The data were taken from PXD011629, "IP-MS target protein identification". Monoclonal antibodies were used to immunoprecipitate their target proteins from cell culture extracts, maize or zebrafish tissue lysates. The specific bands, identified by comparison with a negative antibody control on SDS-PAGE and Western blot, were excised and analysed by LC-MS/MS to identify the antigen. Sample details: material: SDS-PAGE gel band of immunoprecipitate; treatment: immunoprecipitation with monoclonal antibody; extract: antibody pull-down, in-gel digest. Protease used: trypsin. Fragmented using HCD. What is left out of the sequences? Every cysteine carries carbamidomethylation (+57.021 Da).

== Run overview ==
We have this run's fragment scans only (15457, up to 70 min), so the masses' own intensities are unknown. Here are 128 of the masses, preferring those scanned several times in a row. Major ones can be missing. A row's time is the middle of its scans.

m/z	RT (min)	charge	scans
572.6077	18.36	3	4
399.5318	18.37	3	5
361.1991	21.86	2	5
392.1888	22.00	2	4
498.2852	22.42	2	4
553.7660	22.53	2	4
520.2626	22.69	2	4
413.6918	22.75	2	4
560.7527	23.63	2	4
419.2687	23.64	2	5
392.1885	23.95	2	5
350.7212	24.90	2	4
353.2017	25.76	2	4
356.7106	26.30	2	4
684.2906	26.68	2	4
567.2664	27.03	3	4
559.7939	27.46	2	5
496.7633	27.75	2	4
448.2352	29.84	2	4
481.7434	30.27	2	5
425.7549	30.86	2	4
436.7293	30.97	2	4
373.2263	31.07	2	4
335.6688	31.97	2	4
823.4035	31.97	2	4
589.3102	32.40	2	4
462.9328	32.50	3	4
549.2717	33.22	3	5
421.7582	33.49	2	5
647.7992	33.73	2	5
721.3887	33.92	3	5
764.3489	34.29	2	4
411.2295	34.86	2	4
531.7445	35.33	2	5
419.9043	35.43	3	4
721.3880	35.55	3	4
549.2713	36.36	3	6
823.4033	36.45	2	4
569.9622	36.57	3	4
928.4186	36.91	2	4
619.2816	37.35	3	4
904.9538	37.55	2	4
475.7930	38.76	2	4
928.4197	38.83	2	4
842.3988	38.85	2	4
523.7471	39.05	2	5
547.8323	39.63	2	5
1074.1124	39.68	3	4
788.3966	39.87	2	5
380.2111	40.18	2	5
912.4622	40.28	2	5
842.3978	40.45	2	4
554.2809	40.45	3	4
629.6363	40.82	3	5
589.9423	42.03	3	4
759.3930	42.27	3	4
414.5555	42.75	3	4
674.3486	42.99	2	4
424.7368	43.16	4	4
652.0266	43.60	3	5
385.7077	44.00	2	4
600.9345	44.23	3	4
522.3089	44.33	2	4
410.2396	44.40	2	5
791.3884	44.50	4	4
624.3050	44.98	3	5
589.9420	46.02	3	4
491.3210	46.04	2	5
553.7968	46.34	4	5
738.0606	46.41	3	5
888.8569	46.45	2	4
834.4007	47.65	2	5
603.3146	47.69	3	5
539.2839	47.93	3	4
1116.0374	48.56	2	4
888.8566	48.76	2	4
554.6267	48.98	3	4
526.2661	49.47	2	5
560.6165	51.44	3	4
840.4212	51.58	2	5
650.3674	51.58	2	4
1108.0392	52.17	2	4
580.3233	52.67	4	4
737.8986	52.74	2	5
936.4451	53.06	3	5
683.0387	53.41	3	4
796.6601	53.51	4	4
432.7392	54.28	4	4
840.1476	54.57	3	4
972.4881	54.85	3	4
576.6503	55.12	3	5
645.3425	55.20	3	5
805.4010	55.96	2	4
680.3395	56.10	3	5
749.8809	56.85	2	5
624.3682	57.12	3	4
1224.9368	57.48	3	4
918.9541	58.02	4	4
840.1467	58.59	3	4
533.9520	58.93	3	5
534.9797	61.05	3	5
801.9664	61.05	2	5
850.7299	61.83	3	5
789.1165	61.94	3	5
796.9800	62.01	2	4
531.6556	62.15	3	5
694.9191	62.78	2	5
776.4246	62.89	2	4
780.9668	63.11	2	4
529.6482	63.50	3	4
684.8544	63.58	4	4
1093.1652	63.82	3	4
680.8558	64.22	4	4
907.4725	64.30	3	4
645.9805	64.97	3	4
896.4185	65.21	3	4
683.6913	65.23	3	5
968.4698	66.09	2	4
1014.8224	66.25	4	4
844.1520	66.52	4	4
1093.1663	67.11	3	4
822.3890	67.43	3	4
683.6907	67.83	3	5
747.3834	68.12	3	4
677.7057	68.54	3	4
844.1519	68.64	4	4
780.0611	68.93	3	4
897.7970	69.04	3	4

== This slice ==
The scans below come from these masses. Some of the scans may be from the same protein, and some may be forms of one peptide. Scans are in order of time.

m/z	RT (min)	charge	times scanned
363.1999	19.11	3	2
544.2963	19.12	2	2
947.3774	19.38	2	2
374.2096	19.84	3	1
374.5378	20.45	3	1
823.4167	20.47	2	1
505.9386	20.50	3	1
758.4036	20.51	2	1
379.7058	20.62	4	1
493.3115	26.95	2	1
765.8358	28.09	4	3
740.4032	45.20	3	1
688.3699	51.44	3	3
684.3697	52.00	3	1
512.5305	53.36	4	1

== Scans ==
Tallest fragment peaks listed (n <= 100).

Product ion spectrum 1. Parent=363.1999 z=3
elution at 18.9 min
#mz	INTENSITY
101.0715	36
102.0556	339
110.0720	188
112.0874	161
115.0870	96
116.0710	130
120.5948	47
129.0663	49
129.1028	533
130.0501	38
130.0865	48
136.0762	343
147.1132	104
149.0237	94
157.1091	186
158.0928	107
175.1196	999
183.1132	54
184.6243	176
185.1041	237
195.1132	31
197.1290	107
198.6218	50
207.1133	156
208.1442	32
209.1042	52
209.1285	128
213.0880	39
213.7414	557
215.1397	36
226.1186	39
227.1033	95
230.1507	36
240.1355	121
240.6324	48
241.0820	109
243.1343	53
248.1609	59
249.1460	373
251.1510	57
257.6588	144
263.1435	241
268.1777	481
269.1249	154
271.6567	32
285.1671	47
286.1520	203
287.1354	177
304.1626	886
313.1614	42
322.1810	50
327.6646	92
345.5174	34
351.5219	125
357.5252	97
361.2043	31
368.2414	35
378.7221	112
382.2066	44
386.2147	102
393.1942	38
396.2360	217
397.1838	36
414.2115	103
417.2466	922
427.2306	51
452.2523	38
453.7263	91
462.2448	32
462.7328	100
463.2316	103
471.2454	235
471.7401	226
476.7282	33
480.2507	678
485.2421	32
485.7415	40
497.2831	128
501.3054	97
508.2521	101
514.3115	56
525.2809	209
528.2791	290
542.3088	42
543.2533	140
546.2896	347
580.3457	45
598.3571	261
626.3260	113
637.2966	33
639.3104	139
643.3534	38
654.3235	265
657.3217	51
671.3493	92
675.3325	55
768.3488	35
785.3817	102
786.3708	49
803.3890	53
Peptide call: KRQEEIER (98%)
From: Cell division cycle and apoptosis regulator protein 1 (CCAR1, Q8IX12, Homo sapiens) (or a close relative)
Assignments:
175.12,y1
304.16,y2
417.25,y3
209.13,y3++
546.29,y4
675.33,y5
803.39,y6
480.25,y7++
542.31,b4
271.66,b4++
671.35,b5
157.11,y1-H2O
158.09,y1-NH3
286.15,y2-H2O
287.14,y2-NH3
528.28,y4-H2O
657.32,y5-H2O
785.38,y6-H2O
786.37,y6-NH3
393.19,y6-H2O++
471.25,y7-H2O++
471.74,y7-NH3++
268.18,b2-NH3
396.24,b3-NH3
198.62,b3-NH3++
525.28,b4-NH3
263.14,b4-NH3++
654.32,b5-NH3
327.66,b5-NH3++
514.31,a4
643.35,a5
357.53,p-NH3+++
215.14,int(EI-CO)
243.13,int(EI)
285.17,int(RQ)
414.21,int(RQE)
543.25,int(RQEE)
101.07,Q immonium
102.06,E immonium
112.09,R-NH3 immonium

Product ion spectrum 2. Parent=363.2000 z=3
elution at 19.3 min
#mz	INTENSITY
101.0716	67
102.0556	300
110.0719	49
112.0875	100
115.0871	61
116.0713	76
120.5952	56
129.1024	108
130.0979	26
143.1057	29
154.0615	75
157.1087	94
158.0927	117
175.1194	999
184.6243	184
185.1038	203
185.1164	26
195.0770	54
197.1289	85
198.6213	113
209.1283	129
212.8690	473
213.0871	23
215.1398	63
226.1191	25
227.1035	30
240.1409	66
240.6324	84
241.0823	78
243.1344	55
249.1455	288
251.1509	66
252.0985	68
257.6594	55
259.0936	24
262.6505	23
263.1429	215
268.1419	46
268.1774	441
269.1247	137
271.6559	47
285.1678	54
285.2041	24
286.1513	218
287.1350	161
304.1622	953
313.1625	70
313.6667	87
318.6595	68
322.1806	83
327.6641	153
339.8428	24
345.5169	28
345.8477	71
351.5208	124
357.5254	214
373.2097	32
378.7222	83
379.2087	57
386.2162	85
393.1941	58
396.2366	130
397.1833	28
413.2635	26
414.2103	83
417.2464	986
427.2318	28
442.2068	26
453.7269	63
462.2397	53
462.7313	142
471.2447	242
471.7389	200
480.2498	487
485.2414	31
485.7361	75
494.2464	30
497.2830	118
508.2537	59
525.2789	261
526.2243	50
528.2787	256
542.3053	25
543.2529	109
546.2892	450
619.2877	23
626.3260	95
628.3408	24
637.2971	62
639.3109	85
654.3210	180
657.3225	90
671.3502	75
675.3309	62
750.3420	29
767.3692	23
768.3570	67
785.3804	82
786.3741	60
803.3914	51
The same precursor as scan 1 and at about the same time. The peaks in common include scan 1's y1, y2, y3, y3++, y4, y5, y6 and y7++.
Peptide call: KRQEEIER (98%)
From: Cell division cycle and apoptosis regulator protein 1 (CCAR1, Q8IX12, Homo sapiens) (or a close relative)
Assignments:
175.12,y1
304.16,y2
417.25,y3
209.13,y3++
546.29,y4
675.33,y5
803.39,y6
480.25,y7++
285.20,b2
143.11,b2++
413.26,b3
542.31,b4
271.66,b4++
671.35,b5
157.11,y1-H2O
158.09,y1-NH3
286.15,y2-H2O
287.14,y2-NH3
528.28,y4-H2O
657.32,y5-H2O
785.38,y6-H2O
393.19,y6-H2O++
471.24,y7-H2O++
471.74,y7-NH3++
268.18,b2-NH3
396.24,b3-NH3
198.62,b3-NH3++
525.28,b4-NH3
262.65,b4-H2O++
263.14,b4-NH3++
654.32,b5-NH3
327.66,b5-NH3++
357.53,p-NH3+++
215.14,int(EI-CO)
241.08,int(EE-H2O)
243.13,int(EI)
259.09,int(EE)
285.17,int(RQ)
414.21,int(RQE)
543.25,int(RQEE)
101.07,Q immonium
102.06,E immonium
112.09,R-NH3 immonium

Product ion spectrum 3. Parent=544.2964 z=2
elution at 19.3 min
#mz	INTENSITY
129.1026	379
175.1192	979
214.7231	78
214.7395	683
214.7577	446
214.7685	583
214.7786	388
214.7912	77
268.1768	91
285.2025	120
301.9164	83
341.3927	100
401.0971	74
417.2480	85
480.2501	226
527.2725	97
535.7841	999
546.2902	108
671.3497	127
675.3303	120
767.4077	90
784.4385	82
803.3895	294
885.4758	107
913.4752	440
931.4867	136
The same neutral mass as scan 2, at another charge and at about the same time. Shared peaks include that scan's b2, b5, y1, y3, y4, y5, y6 and y7++.
Peptide call: KRQEEIER (98%)
From: Cell division cycle and apoptosis regulator protein 1 (CCAR1, Q8IX12, Homo sapiens) (or a close relative)
Assignments:
175.12,y1
417.25,y3
546.29,y4
675.33,y5
803.39,y6
480.25,y7++
285.20,b2
671.35,b5
784.44,b6
913.48,b7
268.18,b2-NH3
767.41,b6-NH3
885.48,a7
535.78,p-NH3++

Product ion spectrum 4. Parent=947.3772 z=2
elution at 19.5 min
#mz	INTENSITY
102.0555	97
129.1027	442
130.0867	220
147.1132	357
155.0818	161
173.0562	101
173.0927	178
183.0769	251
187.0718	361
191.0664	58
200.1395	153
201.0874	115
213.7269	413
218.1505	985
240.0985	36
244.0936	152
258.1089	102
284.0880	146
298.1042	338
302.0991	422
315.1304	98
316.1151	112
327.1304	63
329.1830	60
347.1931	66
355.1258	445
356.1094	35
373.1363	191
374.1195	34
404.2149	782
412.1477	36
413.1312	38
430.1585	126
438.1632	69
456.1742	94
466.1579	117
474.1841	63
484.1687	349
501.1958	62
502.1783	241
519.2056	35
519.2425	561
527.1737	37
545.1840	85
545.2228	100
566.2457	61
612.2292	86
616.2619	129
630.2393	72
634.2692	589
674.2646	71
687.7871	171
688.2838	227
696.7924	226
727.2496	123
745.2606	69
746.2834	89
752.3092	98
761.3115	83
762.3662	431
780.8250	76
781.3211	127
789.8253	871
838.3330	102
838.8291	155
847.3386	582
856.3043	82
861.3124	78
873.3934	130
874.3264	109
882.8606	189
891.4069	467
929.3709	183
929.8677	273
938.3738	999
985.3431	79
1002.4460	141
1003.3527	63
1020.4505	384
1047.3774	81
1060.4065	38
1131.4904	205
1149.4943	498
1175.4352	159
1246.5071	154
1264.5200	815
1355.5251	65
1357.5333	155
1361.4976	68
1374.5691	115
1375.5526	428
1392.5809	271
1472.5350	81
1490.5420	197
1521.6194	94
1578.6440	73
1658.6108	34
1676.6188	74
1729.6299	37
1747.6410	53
Peptide call: EADGEQDEEEKDDGEAK (99%)
From: Cell division cycle and apoptosis regulator protein 1 (CCAR1, Q8IX12, Homo sapiens)
Assignments:
147.11,y1
218.15,y2
347.19,y3
404.21,y4
519.24,y5
634.27,y6
762.37,y7
891.41,y8
1020.45,y9
1149.49,y10
1264.52,y11
1392.58,y12
696.79,y12++
1521.62,y13
761.31,y13++
1578.64,y14
789.83,y14++
847.34,y15++
882.86,y16++
201.09,b2
316.12,b3
373.14,b4
502.18,b5
630.24,b6
745.26,b7
1003.35,b9
1490.54,b13
1676.62,b15
1747.64,b16
874.33,b16++
129.10,y1-H2O
130.09,y1-NH3
200.14,y2-H2O
329.18,y3-H2O
616.26,y6-H2O
873.39,y8-H2O
1002.45,y9-H2O
1131.49,y10-H2O
566.25,y10-H2O++
1246.51,y11-H2O
1374.57,y12-H2O
1375.55,y12-NH3
687.79,y12-H2O++
688.28,y12-NH3++
752.31,y13-H2O++
780.83,y14-H2O++
838.33,y15-H2O++
838.83,y15-NH3++
183.08,b2-H2O
298.10,b3-H2O
355.13,b4-H2O
484.17,b5-H2O
612.23,b6-H2O
727.25,b7-H2O
856.30,b8-H2O
985.34,b9-H2O
1472.54,b13-H2O
1658.61,b15-H2O
1729.63,b16-H2O
102.06,a1
173.09,a2
474.18,a5
938.37,p-H2O++
173.06,int(DG)
187.07,int(AD)
240.10,int(EQ-H2O)
244.09,int(QD)
258.11,int(EQ)
284.09,int(DGE-H2O)
302.10,int(DGE)
315.13,int(GEQ)
356.11,int(DEE-H2O)
374.12,int(DEE)
430.16,int(DGEQ)
781.32,y14-H2O++ isotope

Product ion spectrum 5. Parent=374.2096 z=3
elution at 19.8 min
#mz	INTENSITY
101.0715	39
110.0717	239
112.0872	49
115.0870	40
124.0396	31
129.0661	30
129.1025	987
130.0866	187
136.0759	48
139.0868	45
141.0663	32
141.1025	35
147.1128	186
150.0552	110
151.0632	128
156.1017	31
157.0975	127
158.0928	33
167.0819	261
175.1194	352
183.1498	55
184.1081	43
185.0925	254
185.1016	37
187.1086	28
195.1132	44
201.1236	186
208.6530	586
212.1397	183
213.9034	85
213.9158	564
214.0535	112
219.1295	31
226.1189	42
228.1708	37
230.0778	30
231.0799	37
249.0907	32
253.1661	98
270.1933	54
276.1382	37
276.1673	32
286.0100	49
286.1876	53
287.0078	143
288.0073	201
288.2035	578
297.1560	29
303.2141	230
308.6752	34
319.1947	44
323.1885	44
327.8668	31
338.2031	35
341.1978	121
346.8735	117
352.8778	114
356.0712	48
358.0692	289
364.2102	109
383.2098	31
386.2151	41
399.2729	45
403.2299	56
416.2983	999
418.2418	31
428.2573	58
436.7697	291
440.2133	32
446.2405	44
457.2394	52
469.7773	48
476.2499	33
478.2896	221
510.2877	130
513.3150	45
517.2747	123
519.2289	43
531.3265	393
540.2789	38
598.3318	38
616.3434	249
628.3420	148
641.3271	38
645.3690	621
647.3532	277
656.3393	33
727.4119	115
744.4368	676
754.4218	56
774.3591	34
Peptide call: TM[Oxidation]KVNDLRK (99%)
From: Cell division cycle and apoptosis regulator protein 1 (CCAR1, Q8IX12, Homo sapiens)
Assignments:
147.11,y1
303.21,y2
416.30,y3
208.65,y3++
531.33,y4
645.37,y5
323.19,y5++
744.44,y6
436.77,y7++
510.29,y8++
249.09,b2
476.25,b4
129.10,y1-H2O
130.09,y1-NH3
286.19,y2-NH3
399.27,y3-NH3
513.32,y4-H2O
628.34,y5-NH3
727.41,y6-NH3
364.21,y6-NH3++
428.26,y7-NH3++
478.29,y8-CH4SO++
185.09,b2-CH4SO
231.08,b2-H2O
641.33,b6-CH4SO
352.88,p-CH4SO+++
457.24,int(KVND)
112.09,R-NH3 immonium

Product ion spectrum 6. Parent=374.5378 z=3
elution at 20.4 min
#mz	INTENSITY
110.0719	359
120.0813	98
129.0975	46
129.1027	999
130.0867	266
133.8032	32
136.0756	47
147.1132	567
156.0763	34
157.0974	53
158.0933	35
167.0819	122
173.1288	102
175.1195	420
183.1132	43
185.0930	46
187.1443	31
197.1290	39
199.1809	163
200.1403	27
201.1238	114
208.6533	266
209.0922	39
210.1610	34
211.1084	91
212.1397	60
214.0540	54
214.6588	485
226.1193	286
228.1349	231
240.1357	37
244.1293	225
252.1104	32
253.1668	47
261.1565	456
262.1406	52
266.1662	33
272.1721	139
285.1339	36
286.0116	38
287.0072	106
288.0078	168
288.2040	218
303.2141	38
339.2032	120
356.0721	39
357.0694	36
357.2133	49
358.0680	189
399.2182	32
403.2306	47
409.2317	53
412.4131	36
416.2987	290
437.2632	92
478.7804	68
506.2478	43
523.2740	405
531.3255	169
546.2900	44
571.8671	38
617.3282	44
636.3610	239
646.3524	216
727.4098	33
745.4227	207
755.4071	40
Relative to scan 5, the neutral mass is about 0.98 Da heavier. Recurring here: scan 5's y1, y2, y3, y3++ and y4. Moved by the same mass, divided by the ion's charge: that scan's y5 to 646.35, y6 to 745.42, y7++ to 437.26.
Peptide call: TM[Oxidation]KVN[Deamidated]DLRK (99%)
From: Cell division cycle and apoptosis regulator protein 1 (CCAR1, Q8IX12, Homo sapiens)
Assignments:
147.11,y1
303.21,y2
416.30,y3
208.65,y3++
531.33,y4
266.17,y4++
646.35,y5
745.42,y6
437.26,y7++
129.10,y1-H2O
130.09,y1-NH3
200.14,y3-NH3++
727.41,y6-H2O
185.09,b2-CH4SO

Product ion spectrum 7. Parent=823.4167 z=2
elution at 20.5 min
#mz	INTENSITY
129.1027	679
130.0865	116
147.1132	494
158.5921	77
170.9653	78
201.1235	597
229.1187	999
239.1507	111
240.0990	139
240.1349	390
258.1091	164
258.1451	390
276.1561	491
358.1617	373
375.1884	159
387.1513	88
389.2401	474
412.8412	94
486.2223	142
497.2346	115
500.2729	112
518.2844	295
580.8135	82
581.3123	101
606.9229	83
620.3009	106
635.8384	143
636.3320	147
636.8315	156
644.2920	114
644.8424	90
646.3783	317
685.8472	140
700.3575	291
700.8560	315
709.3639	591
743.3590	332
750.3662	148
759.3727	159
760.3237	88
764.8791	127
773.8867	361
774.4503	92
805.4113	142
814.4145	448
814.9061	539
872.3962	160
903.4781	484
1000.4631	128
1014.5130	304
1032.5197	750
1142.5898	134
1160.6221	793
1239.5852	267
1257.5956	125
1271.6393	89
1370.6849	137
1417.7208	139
Peptide call: VEEQKEEQKELEK (99%)
From: Cell division cycle and apoptosis regulator protein 1 (CCAR1, Q8IX12, Homo sapiens)
Assignments:
147.11,y1
276.16,y2
389.24,y3
518.28,y4
646.38,y5
903.48,y7
1032.52,y8
1160.62,y9
580.81,y9++
644.84,y10++
1417.72,y11
709.36,y11++
773.89,y12++
229.12,b2
358.16,b3
486.22,b4
743.36,b6
872.40,b7
1000.46,b8
1257.60,b10
1370.68,b11
685.85,b11++
750.37,b12++
129.10,y1-H2O
130.09,y1-NH3
258.15,y2-H2O
500.27,y4-H2O
1014.51,y8-H2O
635.84,y10-H2O++
636.33,y10-NH3++
700.36,y11-H2O++
700.86,y11-NH3++
764.88,y12-H2O++
1239.59,b10-H2O
620.30,b10-H2O++
201.12,a2
814.41,p-H2O++
814.91,p-NH3++
240.10,int(EQ-H2O)
258.11,int(EQ)
387.15,int(EEQ)
581.31,y9++ isotope
636.83,y10-NH3++ isotope

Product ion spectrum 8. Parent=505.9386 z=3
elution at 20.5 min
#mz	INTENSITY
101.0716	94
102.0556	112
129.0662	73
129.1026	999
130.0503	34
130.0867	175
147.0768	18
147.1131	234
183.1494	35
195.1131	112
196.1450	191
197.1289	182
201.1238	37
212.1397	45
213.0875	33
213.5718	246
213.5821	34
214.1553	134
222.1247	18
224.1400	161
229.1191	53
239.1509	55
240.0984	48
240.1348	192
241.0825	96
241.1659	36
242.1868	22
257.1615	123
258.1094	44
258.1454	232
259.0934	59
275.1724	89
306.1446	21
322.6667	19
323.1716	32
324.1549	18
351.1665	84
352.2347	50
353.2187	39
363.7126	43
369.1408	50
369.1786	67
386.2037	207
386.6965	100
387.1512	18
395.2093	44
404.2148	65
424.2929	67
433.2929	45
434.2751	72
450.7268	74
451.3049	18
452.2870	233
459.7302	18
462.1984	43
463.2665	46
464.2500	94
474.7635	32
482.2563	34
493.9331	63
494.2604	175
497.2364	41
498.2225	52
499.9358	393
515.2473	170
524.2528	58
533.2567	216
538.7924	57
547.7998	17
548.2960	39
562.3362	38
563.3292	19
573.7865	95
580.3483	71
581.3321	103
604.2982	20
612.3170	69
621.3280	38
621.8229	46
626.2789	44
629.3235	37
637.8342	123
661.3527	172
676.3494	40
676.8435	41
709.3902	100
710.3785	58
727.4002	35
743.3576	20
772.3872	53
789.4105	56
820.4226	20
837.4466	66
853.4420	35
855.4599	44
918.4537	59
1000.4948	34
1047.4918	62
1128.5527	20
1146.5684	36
Peptide call: QLKVEEQKEEQK (99%)
From: Cell division cycle and apoptosis regulator protein 1 (CCAR1, Q8IX12, Homo sapiens)
Assignments:
147.11,y1
275.17,y2
404.21,y3
533.26,y4
661.35,y5
789.41,y6
395.21,y6++
918.45,y7
459.73,y7++
1047.49,y8
524.25,y8++
1146.57,y9
573.79,y9++
637.83,y10++
727.40,b6
855.46,b7
621.33,b10++
129.10,y1-H2O
130.09,y1-NH3
257.16,y2-H2O
258.15,y2-NH3
386.20,y3-H2O
515.25,y4-H2O
322.67,y5-NH3++
772.39,y6-NH3
386.70,y6-NH3++
450.73,y7-H2O++
1128.55,y9-H2O
629.32,y10-NH3++
224.14,b2-H2O
352.23,b3-H2O
353.22,b3-NH3
451.30,b4-H2O
452.29,b4-NH3
580.35,b5-H2O
581.33,b5-NH3
709.39,b6-H2O
710.38,b6-NH3
837.45,b7-H2O
547.80,b9-H2O++
612.32,b10-H2O++
676.35,b11-H2O++
676.84,b11-NH3++
101.07,a1
214.16,a2
499.94,p-H2O+++
201.12,int(VE-CO)
229.12,int(VE)
240.10,int(EQ-H2O)
241.08,int(EE-H2O)
242.19,int(LK)
258.11,int(EQ)
259.09,int(EE)
369.14,int(EEQ-H2O)
387.15,int(EEQ)
102.06,E immonium

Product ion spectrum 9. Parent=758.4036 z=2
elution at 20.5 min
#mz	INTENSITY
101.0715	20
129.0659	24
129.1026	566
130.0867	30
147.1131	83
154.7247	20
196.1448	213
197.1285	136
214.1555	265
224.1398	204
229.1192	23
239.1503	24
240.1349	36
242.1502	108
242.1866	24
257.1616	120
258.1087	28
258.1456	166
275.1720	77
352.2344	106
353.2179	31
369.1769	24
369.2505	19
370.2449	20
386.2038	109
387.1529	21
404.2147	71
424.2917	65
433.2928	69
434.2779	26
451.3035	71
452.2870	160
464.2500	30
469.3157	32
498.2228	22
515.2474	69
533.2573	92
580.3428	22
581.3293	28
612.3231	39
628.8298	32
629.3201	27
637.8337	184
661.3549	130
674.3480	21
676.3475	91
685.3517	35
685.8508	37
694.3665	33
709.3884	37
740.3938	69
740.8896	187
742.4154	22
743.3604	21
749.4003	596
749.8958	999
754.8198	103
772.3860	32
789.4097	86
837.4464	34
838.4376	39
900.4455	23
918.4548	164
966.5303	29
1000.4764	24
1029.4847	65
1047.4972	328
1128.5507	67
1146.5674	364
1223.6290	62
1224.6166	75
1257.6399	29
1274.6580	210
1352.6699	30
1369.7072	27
The same neutral mass as scan 8, in a different charge state and at about the same time. The peaks in common include scan 8's y3, y4, y5, y6, y7, y8, y9 and y10++.
Peptide call: QLKVEEQKEEQK (99%)
From: Cell division cycle and apoptosis regulator protein 1 (CCAR1, Q8IX12, Homo sapiens)
Assignments:
147.11,y1
275.17,y2
404.21,y3
533.26,y4
661.35,y5
789.41,y6
918.45,y7
1047.50,y8
1146.57,y9
1274.66,y10
637.83,y10++
242.15,b2
370.24,b3
469.32,b4
1369.71,b11
685.35,b11++
129.10,y1-H2O
130.09,y1-NH3
257.16,y2-H2O
258.15,y2-NH3
386.20,y3-H2O
515.25,y4-H2O
772.39,y6-NH3
900.45,y7-H2O
1029.48,y8-H2O
1128.55,y9-H2O
1257.64,y10-NH3
628.83,y10-H2O++
629.32,y10-NH3++
224.14,b2-H2O
352.23,b3-H2O
353.22,b3-NH3
451.30,b4-H2O
452.29,b4-NH3
580.34,b5-H2O
581.33,b5-NH3
709.39,b6-H2O
837.45,b7-H2O
838.44,b7-NH3
966.53,b8-NH3
1223.63,b10-H2O
1224.62,b10-NH3
612.32,b10-H2O++
1352.67,b11-NH3
676.35,b11-H2O++
101.07,a1
214.16,a2
749.40,p-H2O++
749.90,p-NH3++
229.12,int(VE)
242.19,int(LK)
258.11,int(EQ)
387.15,int(EEQ)
685.85,b11++ isotope

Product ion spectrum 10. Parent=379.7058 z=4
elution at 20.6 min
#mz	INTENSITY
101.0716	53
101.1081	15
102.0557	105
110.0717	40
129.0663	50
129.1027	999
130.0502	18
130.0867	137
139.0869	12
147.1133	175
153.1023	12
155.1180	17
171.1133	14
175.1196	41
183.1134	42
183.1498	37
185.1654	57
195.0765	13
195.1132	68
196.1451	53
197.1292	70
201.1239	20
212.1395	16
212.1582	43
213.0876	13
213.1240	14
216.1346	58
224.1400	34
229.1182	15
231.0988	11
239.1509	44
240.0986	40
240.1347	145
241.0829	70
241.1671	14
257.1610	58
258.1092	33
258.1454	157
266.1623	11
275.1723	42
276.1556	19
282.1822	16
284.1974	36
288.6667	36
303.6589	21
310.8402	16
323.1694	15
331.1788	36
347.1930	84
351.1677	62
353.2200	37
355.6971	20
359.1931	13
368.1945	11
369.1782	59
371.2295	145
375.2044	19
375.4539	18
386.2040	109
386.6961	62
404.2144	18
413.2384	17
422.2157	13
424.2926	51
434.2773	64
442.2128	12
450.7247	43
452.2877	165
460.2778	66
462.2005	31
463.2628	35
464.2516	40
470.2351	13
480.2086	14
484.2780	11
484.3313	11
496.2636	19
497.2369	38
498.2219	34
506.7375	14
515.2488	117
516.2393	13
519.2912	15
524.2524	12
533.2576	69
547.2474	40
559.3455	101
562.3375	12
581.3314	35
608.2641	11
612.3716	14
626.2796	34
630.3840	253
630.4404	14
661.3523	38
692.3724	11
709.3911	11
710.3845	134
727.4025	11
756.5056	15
Same neutral mass as scan 8, at another charge and at about the same time. The peaks in common include scan 8's b6, y1, y2, y3, y4, y5 and y8++.
Peptide call: QLKVEEQKEEQK (99%)
From: Cell division cycle and apoptosis regulator protein 1 (CCAR1, Q8IX12, Homo sapiens)
Assignments:
147.11,y1
275.17,y2
404.21,y3
533.26,y4
661.35,y5
331.18,y5++
524.25,y8++
727.40,b6
129.10,y1-H2O
130.09,y1-NH3
257.16,y2-H2O
258.15,y2-NH3
386.20,y3-H2O
515.25,y4-H2O
386.70,y6-NH3++
450.72,y7-H2O++
224.14,b2-H2O
353.22,b3-NH3
452.29,b4-NH3
581.33,b5-NH3
709.39,b6-H2O
101.07,a1
375.20,p-H2O++++
375.45,p-NH3++++
101.11,K immonium
102.06,E immonium

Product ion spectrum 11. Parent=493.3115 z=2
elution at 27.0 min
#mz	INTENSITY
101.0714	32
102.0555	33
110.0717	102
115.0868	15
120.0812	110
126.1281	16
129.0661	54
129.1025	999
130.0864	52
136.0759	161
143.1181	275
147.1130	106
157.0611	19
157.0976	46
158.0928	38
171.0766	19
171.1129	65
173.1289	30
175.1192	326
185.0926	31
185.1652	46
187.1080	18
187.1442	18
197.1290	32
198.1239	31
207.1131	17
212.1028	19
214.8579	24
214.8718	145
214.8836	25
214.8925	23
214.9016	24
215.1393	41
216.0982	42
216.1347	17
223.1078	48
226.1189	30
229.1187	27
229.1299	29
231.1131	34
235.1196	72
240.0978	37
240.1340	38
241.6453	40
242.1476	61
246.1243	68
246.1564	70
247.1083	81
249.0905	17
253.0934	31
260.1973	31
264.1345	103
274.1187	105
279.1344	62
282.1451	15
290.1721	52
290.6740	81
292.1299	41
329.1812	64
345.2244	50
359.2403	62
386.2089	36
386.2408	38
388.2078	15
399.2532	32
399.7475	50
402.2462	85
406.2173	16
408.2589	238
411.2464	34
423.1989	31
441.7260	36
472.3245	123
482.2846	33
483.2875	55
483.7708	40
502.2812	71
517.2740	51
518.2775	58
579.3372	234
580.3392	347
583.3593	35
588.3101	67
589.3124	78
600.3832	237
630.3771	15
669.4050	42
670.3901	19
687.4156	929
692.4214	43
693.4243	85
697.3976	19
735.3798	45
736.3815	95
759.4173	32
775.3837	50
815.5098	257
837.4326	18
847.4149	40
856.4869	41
Peptide call: GLKSQLIAR (99%)
From: Cell division cycle and apoptosis regulator protein 1 (CCAR1, Q8IX12, Homo sapiens)
Assignments:
175.12,y1
246.16,y2
359.24,y3
472.32,y4
600.38,y5
687.42,y6
815.51,y7
408.26,y7++
171.11,b2
386.24,b4
158.09,y1-NH3
229.13,y2-NH3
583.36,y5-NH3
669.41,y6-H2O
670.39,y6-NH3
399.25,y7-H2O++
399.75,y7-NH3++
143.12,a2
329.18,int(SQL)
101.07,Q immonium
Likely interfering peptide: QYLPHVAR (2+, m/z 492.27): b2 292.13, y3 345.22, y4 482.28, y5 579.34, y6 692.42

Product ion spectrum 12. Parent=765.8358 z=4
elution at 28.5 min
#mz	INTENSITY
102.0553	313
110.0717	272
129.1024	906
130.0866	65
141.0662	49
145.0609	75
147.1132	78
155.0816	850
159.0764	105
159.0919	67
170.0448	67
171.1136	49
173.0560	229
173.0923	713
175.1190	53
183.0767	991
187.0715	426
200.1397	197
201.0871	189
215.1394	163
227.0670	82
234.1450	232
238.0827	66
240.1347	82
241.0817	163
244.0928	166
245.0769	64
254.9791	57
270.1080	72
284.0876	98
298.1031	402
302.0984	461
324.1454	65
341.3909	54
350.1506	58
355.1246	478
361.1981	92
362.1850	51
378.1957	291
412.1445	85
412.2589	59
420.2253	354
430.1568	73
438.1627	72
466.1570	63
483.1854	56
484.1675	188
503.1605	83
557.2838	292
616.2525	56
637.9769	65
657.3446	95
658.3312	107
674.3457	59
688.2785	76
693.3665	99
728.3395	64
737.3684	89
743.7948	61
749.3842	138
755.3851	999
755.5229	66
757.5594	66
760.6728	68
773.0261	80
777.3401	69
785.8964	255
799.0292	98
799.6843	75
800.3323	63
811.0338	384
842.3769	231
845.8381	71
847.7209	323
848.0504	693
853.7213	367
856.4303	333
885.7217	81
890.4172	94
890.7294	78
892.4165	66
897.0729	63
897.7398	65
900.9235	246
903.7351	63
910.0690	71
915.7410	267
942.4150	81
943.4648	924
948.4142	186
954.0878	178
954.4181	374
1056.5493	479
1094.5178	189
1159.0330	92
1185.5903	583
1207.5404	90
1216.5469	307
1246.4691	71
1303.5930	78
Peptide call: EADGEQDEEEKDDGEAKEISTPTHWSK (99%)
From: Cell division cycle and apoptosis regulator protein 1 (CCAR1, Q8IX12, Homo sapiens)
Assignments:
147.11,y1
234.15,y2
420.23,y3
557.28,y4
658.33,y5
755.39,y6
378.20,y6++
856.43,y7
943.46,y8
1056.55,y9
1185.59,y10
657.34,y11++
785.90,y14++
900.92,y16++
811.03,y21+++
853.72,y22+++
915.74,y24+++
954.09,y25+++
201.09,b2
129.10,y1-H2O
130.09,y1-NH3
737.37,y6-H2O
892.42,y16-NH3++
1207.54,y21-NH3++
183.08,b2-H2O
298.10,b3-H2O
355.12,b4-H2O
484.17,b5-H2O
102.06,a1
173.09,a2
145.06,int(DG-CO)
159.08,int(AD-CO)
173.06,int(DG)
187.07,int(AD)
200.14,int(AK)
227.07,int(DE-H2O)
244.09,int(QD)
245.08,int(DE)
284.09,int(DGE-H2O)
302.10,int(DGE)
324.15,int(HW)
430.16,int(DGEQ)
503.16,int(DEEE)
110.07,H immonium
159.09,W immonium
954.42,y25+++ isotope

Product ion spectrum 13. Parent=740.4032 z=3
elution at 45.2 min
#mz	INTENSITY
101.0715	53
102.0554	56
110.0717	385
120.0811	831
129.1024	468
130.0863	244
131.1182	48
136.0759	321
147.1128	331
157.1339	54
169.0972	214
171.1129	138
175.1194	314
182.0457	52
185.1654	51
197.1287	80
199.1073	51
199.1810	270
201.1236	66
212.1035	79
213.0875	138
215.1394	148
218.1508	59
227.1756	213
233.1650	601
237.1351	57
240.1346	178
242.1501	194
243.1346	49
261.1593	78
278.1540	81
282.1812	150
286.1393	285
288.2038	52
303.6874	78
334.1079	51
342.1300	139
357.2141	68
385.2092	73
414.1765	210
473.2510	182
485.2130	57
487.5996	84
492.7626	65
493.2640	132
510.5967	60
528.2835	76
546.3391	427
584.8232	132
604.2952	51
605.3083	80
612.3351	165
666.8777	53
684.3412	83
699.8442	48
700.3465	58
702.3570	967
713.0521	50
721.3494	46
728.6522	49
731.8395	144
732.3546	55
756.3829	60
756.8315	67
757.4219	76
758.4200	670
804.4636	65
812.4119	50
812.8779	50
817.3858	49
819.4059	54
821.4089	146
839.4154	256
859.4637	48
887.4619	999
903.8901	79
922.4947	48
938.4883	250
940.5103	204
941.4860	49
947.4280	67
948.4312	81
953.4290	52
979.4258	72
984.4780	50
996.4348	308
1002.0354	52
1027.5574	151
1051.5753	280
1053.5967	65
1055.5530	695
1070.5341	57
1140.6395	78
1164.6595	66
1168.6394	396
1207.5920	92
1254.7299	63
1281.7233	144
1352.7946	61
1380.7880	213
Peptide call: RYILPDEPAIIVHPNW[Oxidation]AAK (70%)
From: Cell division cycle and apoptosis regulator protein 1 (CCAR1, Q8IX12, Homo sapiens), if the peptide is right
Assignments:
147.11,y1
218.15,y2
605.31,y5
702.36,y6
839.42,y7
938.49,y8
1051.58,y9
1164.66,y10
666.88,y12++
546.34,b4
758.42,b6
887.46,b7
492.76,b8++
1055.55,b9
528.28,b9++
1168.64,b10
584.82,b10++
1281.72,b11
1380.79,b12
129.10,y1-H2O
130.09,y1-NH3
201.12,y2-NH3
473.25,y4-H2O
859.46,a7
1027.56,a9
1140.64,a10
1352.79,a12
169.10,int(PA)
199.18,int(IL-CO)
212.10,int(PN)
213.09,int(PD)
227.18,int(IL)
237.14,int(VH)
282.18,int(PAI)
342.13,int(PDE)
414.18,int(PNW[Oxidation])
485.21,int(PNW[Oxidation]A)
102.06,E immonium
110.07,H immonium
136.08,Y immonium

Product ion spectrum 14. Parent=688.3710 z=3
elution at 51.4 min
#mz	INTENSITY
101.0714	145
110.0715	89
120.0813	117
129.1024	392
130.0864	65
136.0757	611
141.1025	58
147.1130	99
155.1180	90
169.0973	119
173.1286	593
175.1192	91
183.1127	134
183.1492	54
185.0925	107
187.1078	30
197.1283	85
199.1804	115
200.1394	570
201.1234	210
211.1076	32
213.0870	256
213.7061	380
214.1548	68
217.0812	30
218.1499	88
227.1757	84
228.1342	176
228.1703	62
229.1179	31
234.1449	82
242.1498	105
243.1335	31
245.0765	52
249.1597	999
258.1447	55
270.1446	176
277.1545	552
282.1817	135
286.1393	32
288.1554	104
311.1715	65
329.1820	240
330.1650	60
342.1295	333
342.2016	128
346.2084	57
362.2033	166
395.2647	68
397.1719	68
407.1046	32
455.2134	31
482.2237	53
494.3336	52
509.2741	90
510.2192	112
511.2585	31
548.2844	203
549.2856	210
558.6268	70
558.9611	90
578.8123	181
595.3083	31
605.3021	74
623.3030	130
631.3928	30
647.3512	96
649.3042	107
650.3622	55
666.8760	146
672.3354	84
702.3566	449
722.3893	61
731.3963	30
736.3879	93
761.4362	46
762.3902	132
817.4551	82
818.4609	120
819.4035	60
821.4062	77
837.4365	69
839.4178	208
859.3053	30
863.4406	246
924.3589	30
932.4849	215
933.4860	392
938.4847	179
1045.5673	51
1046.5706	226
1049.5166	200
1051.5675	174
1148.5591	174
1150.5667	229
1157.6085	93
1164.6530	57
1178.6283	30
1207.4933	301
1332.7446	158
Peptide call: YILPDEPAIIVHPNW[Oxidation]AAK (65%)
From: Cell division cycle and apoptosis regulator protein 1 (CCAR1, Q8IX12, Homo sapiens), if the peptide is right
Assignments:
147.11,y1
218.15,y2
605.30,y5
702.36,y6
839.42,y7
938.48,y8
1051.57,y9
1164.65,y10
1332.74,y12
666.88,y12++
731.40,y13++
837.44,y15++
558.63,y15+++
277.15,b2
129.10,y1-H2O
130.09,y1-NH3
200.14,y2-H2O
201.12,y2-NH3
722.39,y13-H2O++
249.16,a2
282.18,int(PAI)
342.13,int(PDE)
395.26,int(PAII)
455.21,int(LPDE)
494.33,int(PAIIV)
510.22,int(PDEPA)
623.30,int(PDEPAI)
631.39,int(PAIIVH)
110.07,H immonium
136.08,Y immonium
558.96,y15+++ isotope

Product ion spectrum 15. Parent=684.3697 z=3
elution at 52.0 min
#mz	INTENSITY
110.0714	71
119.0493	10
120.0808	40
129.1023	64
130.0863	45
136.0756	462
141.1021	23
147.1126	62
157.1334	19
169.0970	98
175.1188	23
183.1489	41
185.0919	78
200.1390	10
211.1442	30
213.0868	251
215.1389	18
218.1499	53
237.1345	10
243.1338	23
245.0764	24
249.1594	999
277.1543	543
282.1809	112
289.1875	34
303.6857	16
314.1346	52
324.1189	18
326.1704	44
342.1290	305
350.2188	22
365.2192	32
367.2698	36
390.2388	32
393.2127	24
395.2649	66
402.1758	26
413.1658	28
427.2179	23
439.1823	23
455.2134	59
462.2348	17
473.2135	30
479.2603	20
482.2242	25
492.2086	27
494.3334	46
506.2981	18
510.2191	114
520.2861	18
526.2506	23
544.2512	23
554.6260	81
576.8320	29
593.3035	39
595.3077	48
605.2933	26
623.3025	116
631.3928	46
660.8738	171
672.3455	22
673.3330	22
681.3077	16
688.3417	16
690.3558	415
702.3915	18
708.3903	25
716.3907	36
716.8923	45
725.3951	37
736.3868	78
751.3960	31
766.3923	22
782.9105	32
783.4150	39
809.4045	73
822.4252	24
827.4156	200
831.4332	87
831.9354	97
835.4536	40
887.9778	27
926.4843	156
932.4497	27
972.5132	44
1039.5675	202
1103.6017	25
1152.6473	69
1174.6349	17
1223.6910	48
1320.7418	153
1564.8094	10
Peptide call: YILPDEPAIIVHPNW[Trp->Kynurenin]AAK (90%)
From: Cell division cycle and apoptosis regulator protein 1 (CCAR1, Q8IX12, Homo sapiens)
Assignments:
147.11,y1
218.15,y2
289.19,y3
479.26,y4
593.30,y5
690.36,y6
827.42,y7
926.48,y8
1039.57,y9
520.29,y9++
1152.65,y10
576.83,y10++
1223.69,y11
1320.74,y12
660.87,y12++
725.40,y13++
1564.81,y14
782.91,y14++
831.43,y15++
554.63,y15+++
887.98,y16++
277.15,b2
390.24,b3
129.10,y1-H2O
130.09,y1-NH3
200.14,y2-H2O
462.23,y4-NH3
673.33,y6-NH3
716.39,y13-H2O++
822.43,y15-H2O++
249.16,a2
141.10,int(PA-CO)
169.10,int(PA)
183.15,int(LP-CO)
185.09,int(PD-CO)
211.14,int(LP)
213.09,int(PD)
237.13,int(VH)
245.08,int(DE)
282.18,int(PAI)
324.12,int(PDE-H2O)
326.17,int(LPD)
342.13,int(PDE)
350.22,int(IVH)
395.26,int(PAII)
402.18,int(PNW[Trp->Kynurenin])
413.17,int(DEPA)
439.18,int(PDEP)
455.21,int(LPDE)
473.21,int(PNW[Trp->Kynurenin]A)
494.33,int(PAIIV)
510.22,int(PDEPA)
544.25,int(PNW[Trp->Kynurenin]AA)
623.30,int(PDEPAI)
631.39,int(PAIIVH)
110.07,H immonium
136.08,Y immonium
716.89,y13-H2O++ isotope
783.42,y14++ isotope
831.94,y15++ isotope

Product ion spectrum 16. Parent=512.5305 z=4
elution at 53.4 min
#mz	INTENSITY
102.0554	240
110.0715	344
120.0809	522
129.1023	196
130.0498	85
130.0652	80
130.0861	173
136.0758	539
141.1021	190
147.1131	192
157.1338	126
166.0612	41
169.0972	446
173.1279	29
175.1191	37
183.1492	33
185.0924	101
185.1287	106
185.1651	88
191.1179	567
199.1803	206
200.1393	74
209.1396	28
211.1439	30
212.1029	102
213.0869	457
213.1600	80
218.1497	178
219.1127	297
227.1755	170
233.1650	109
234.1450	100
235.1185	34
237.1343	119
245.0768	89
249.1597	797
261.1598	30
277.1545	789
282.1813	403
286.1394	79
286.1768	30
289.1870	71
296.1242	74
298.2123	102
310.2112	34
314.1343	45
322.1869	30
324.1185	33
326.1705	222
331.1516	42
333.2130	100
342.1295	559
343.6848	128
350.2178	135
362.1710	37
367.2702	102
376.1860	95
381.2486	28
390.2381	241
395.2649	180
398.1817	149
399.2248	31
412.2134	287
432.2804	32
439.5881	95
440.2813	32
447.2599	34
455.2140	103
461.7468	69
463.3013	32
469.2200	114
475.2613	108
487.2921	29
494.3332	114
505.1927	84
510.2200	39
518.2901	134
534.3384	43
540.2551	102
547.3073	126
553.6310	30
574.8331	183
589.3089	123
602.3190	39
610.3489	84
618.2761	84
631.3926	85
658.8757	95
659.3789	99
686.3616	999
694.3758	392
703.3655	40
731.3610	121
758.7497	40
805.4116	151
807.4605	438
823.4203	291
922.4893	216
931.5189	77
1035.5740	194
Against scan 15, the neutral mass is about 3.99 Da lighter. Shared peaks include that scan's b2, b3, y1, y2 and y3. Moved by the same mass: scan 15's y4 to 475.26, y5 to 589.31, y6 to 686.36, y7 to 823.42, y8 to 922.49.
Peptide call: YILPDEPAIIVHPNWAAK (99%)
From: Cell division cycle and apoptosis regulator protein 1 (CCAR1, Q8IX12, Homo sapiens)
Assignments:
147.11,y1
218.15,y2
289.19,y3
475.26,y4
589.31,y5
686.36,y6
343.68,y6++
823.42,y7
412.21,y7++
922.49,y8
461.75,y8++
1035.57,y9
518.29,y9++
574.83,y10++
610.35,y11++
658.88,y12++
439.59,y12+++
277.15,b2
390.24,b3
487.29,b4
602.32,b5
731.36,b6
129.10,y1-H2O
130.09,y1-NH3
200.14,y2-H2O
249.16,a2
703.37,a6
141.10,int(PA-CO)
157.13,int(AI-CO)
169.10,int(PA)
183.15,int(LP-CO)
185.09,int(PD-CO)
185.13,int(AI)
185.17,int(IV-CO)
199.18,int(IL-CO)
209.14,int(VH-CO)
211.14,int(LP)
212.10,int(PN)
213.09,int(PD)
213.16,int(IV)
227.18,int(IL)
235.12,int(HP)
237.13,int(VH)
245.08,int(DE)
282.18,int(PAI)
298.21,int(AII)
324.12,int(PDE-H2O)
326.17,int(LPD)
342.13,int(PDE)
350.22,int(IVH)
395.26,int(PAII)
398.18,int(PNW)
455.21,int(LPDE)
463.30,int(IIVH)
469.22,int(PNWA)
494.33,int(PAIIV)
510.22,int(PDEPA)
540.26,int(PNWAA)
631.39,int(PAIIVH)
102.06,E immonium
110.07,H immonium
136.08,Y immonium
659.38,y12++ isotope
Likely interfering peptide: AFLFDVVSK (2+, m/z 513.29): b2 219.11, y2 234.15, y3 333.21, y4 432.28, y5 547.31, y6 694.38, y7 807.46

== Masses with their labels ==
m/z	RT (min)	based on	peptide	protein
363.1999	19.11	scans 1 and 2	KRQEEIER	CCAR1 (or a close relative)
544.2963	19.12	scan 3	KRQEEIER	CCAR1 (or a close relative)
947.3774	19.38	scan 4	EADGEQDEEEKDDGEAK	CCAR1
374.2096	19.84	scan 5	TM[Oxidation]KVNDLRK	CCAR1
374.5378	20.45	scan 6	TM[Oxidation]KVN[Deamidated]DLRK	CCAR1
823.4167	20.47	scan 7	VEEQKEEQKELEK	CCAR1
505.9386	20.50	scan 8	QLKVEEQKEEQK	CCAR1
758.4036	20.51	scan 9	QLKVEEQKEEQK	CCAR1
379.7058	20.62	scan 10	QLKVEEQKEEQK	CCAR1
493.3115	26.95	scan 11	GLKSQLIAR	CCAR1
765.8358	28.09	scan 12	EADGEQDEEEKDDGEAKEISTPTHWSK	CCAR1
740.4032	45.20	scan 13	RYILPDEPAIIVHPNW[Oxidation]AAK (uncertain)	CCAR1, if the peptide is right
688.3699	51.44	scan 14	YILPDEPAIIVHPNW[Oxidation]AAK (uncertain)	CCAR1, if the peptide is right
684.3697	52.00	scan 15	YILPDEPAIIVHPNW[Trp->Kynurenin]AAK	CCAR1
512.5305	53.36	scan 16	YILPDEPAIIVHPNWAAK	CCAR1

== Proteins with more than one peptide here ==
- Scans 1, 2, 3, 4, 5, 6, 7, 8, 9, 10, 11, 12, 15 and 16: 8 peptides of Cell division cycle and apoptosis regulator protein 1 (CCAR1, Q8IX12, Homo sapiens). These scans cover residues 607-633, 638-646, 657-665, 669-684, 707-714 and 721-738 of its 1150 residues. 1 of the peptides could also come from a close relative. Scans 13 and 14 may belong here too.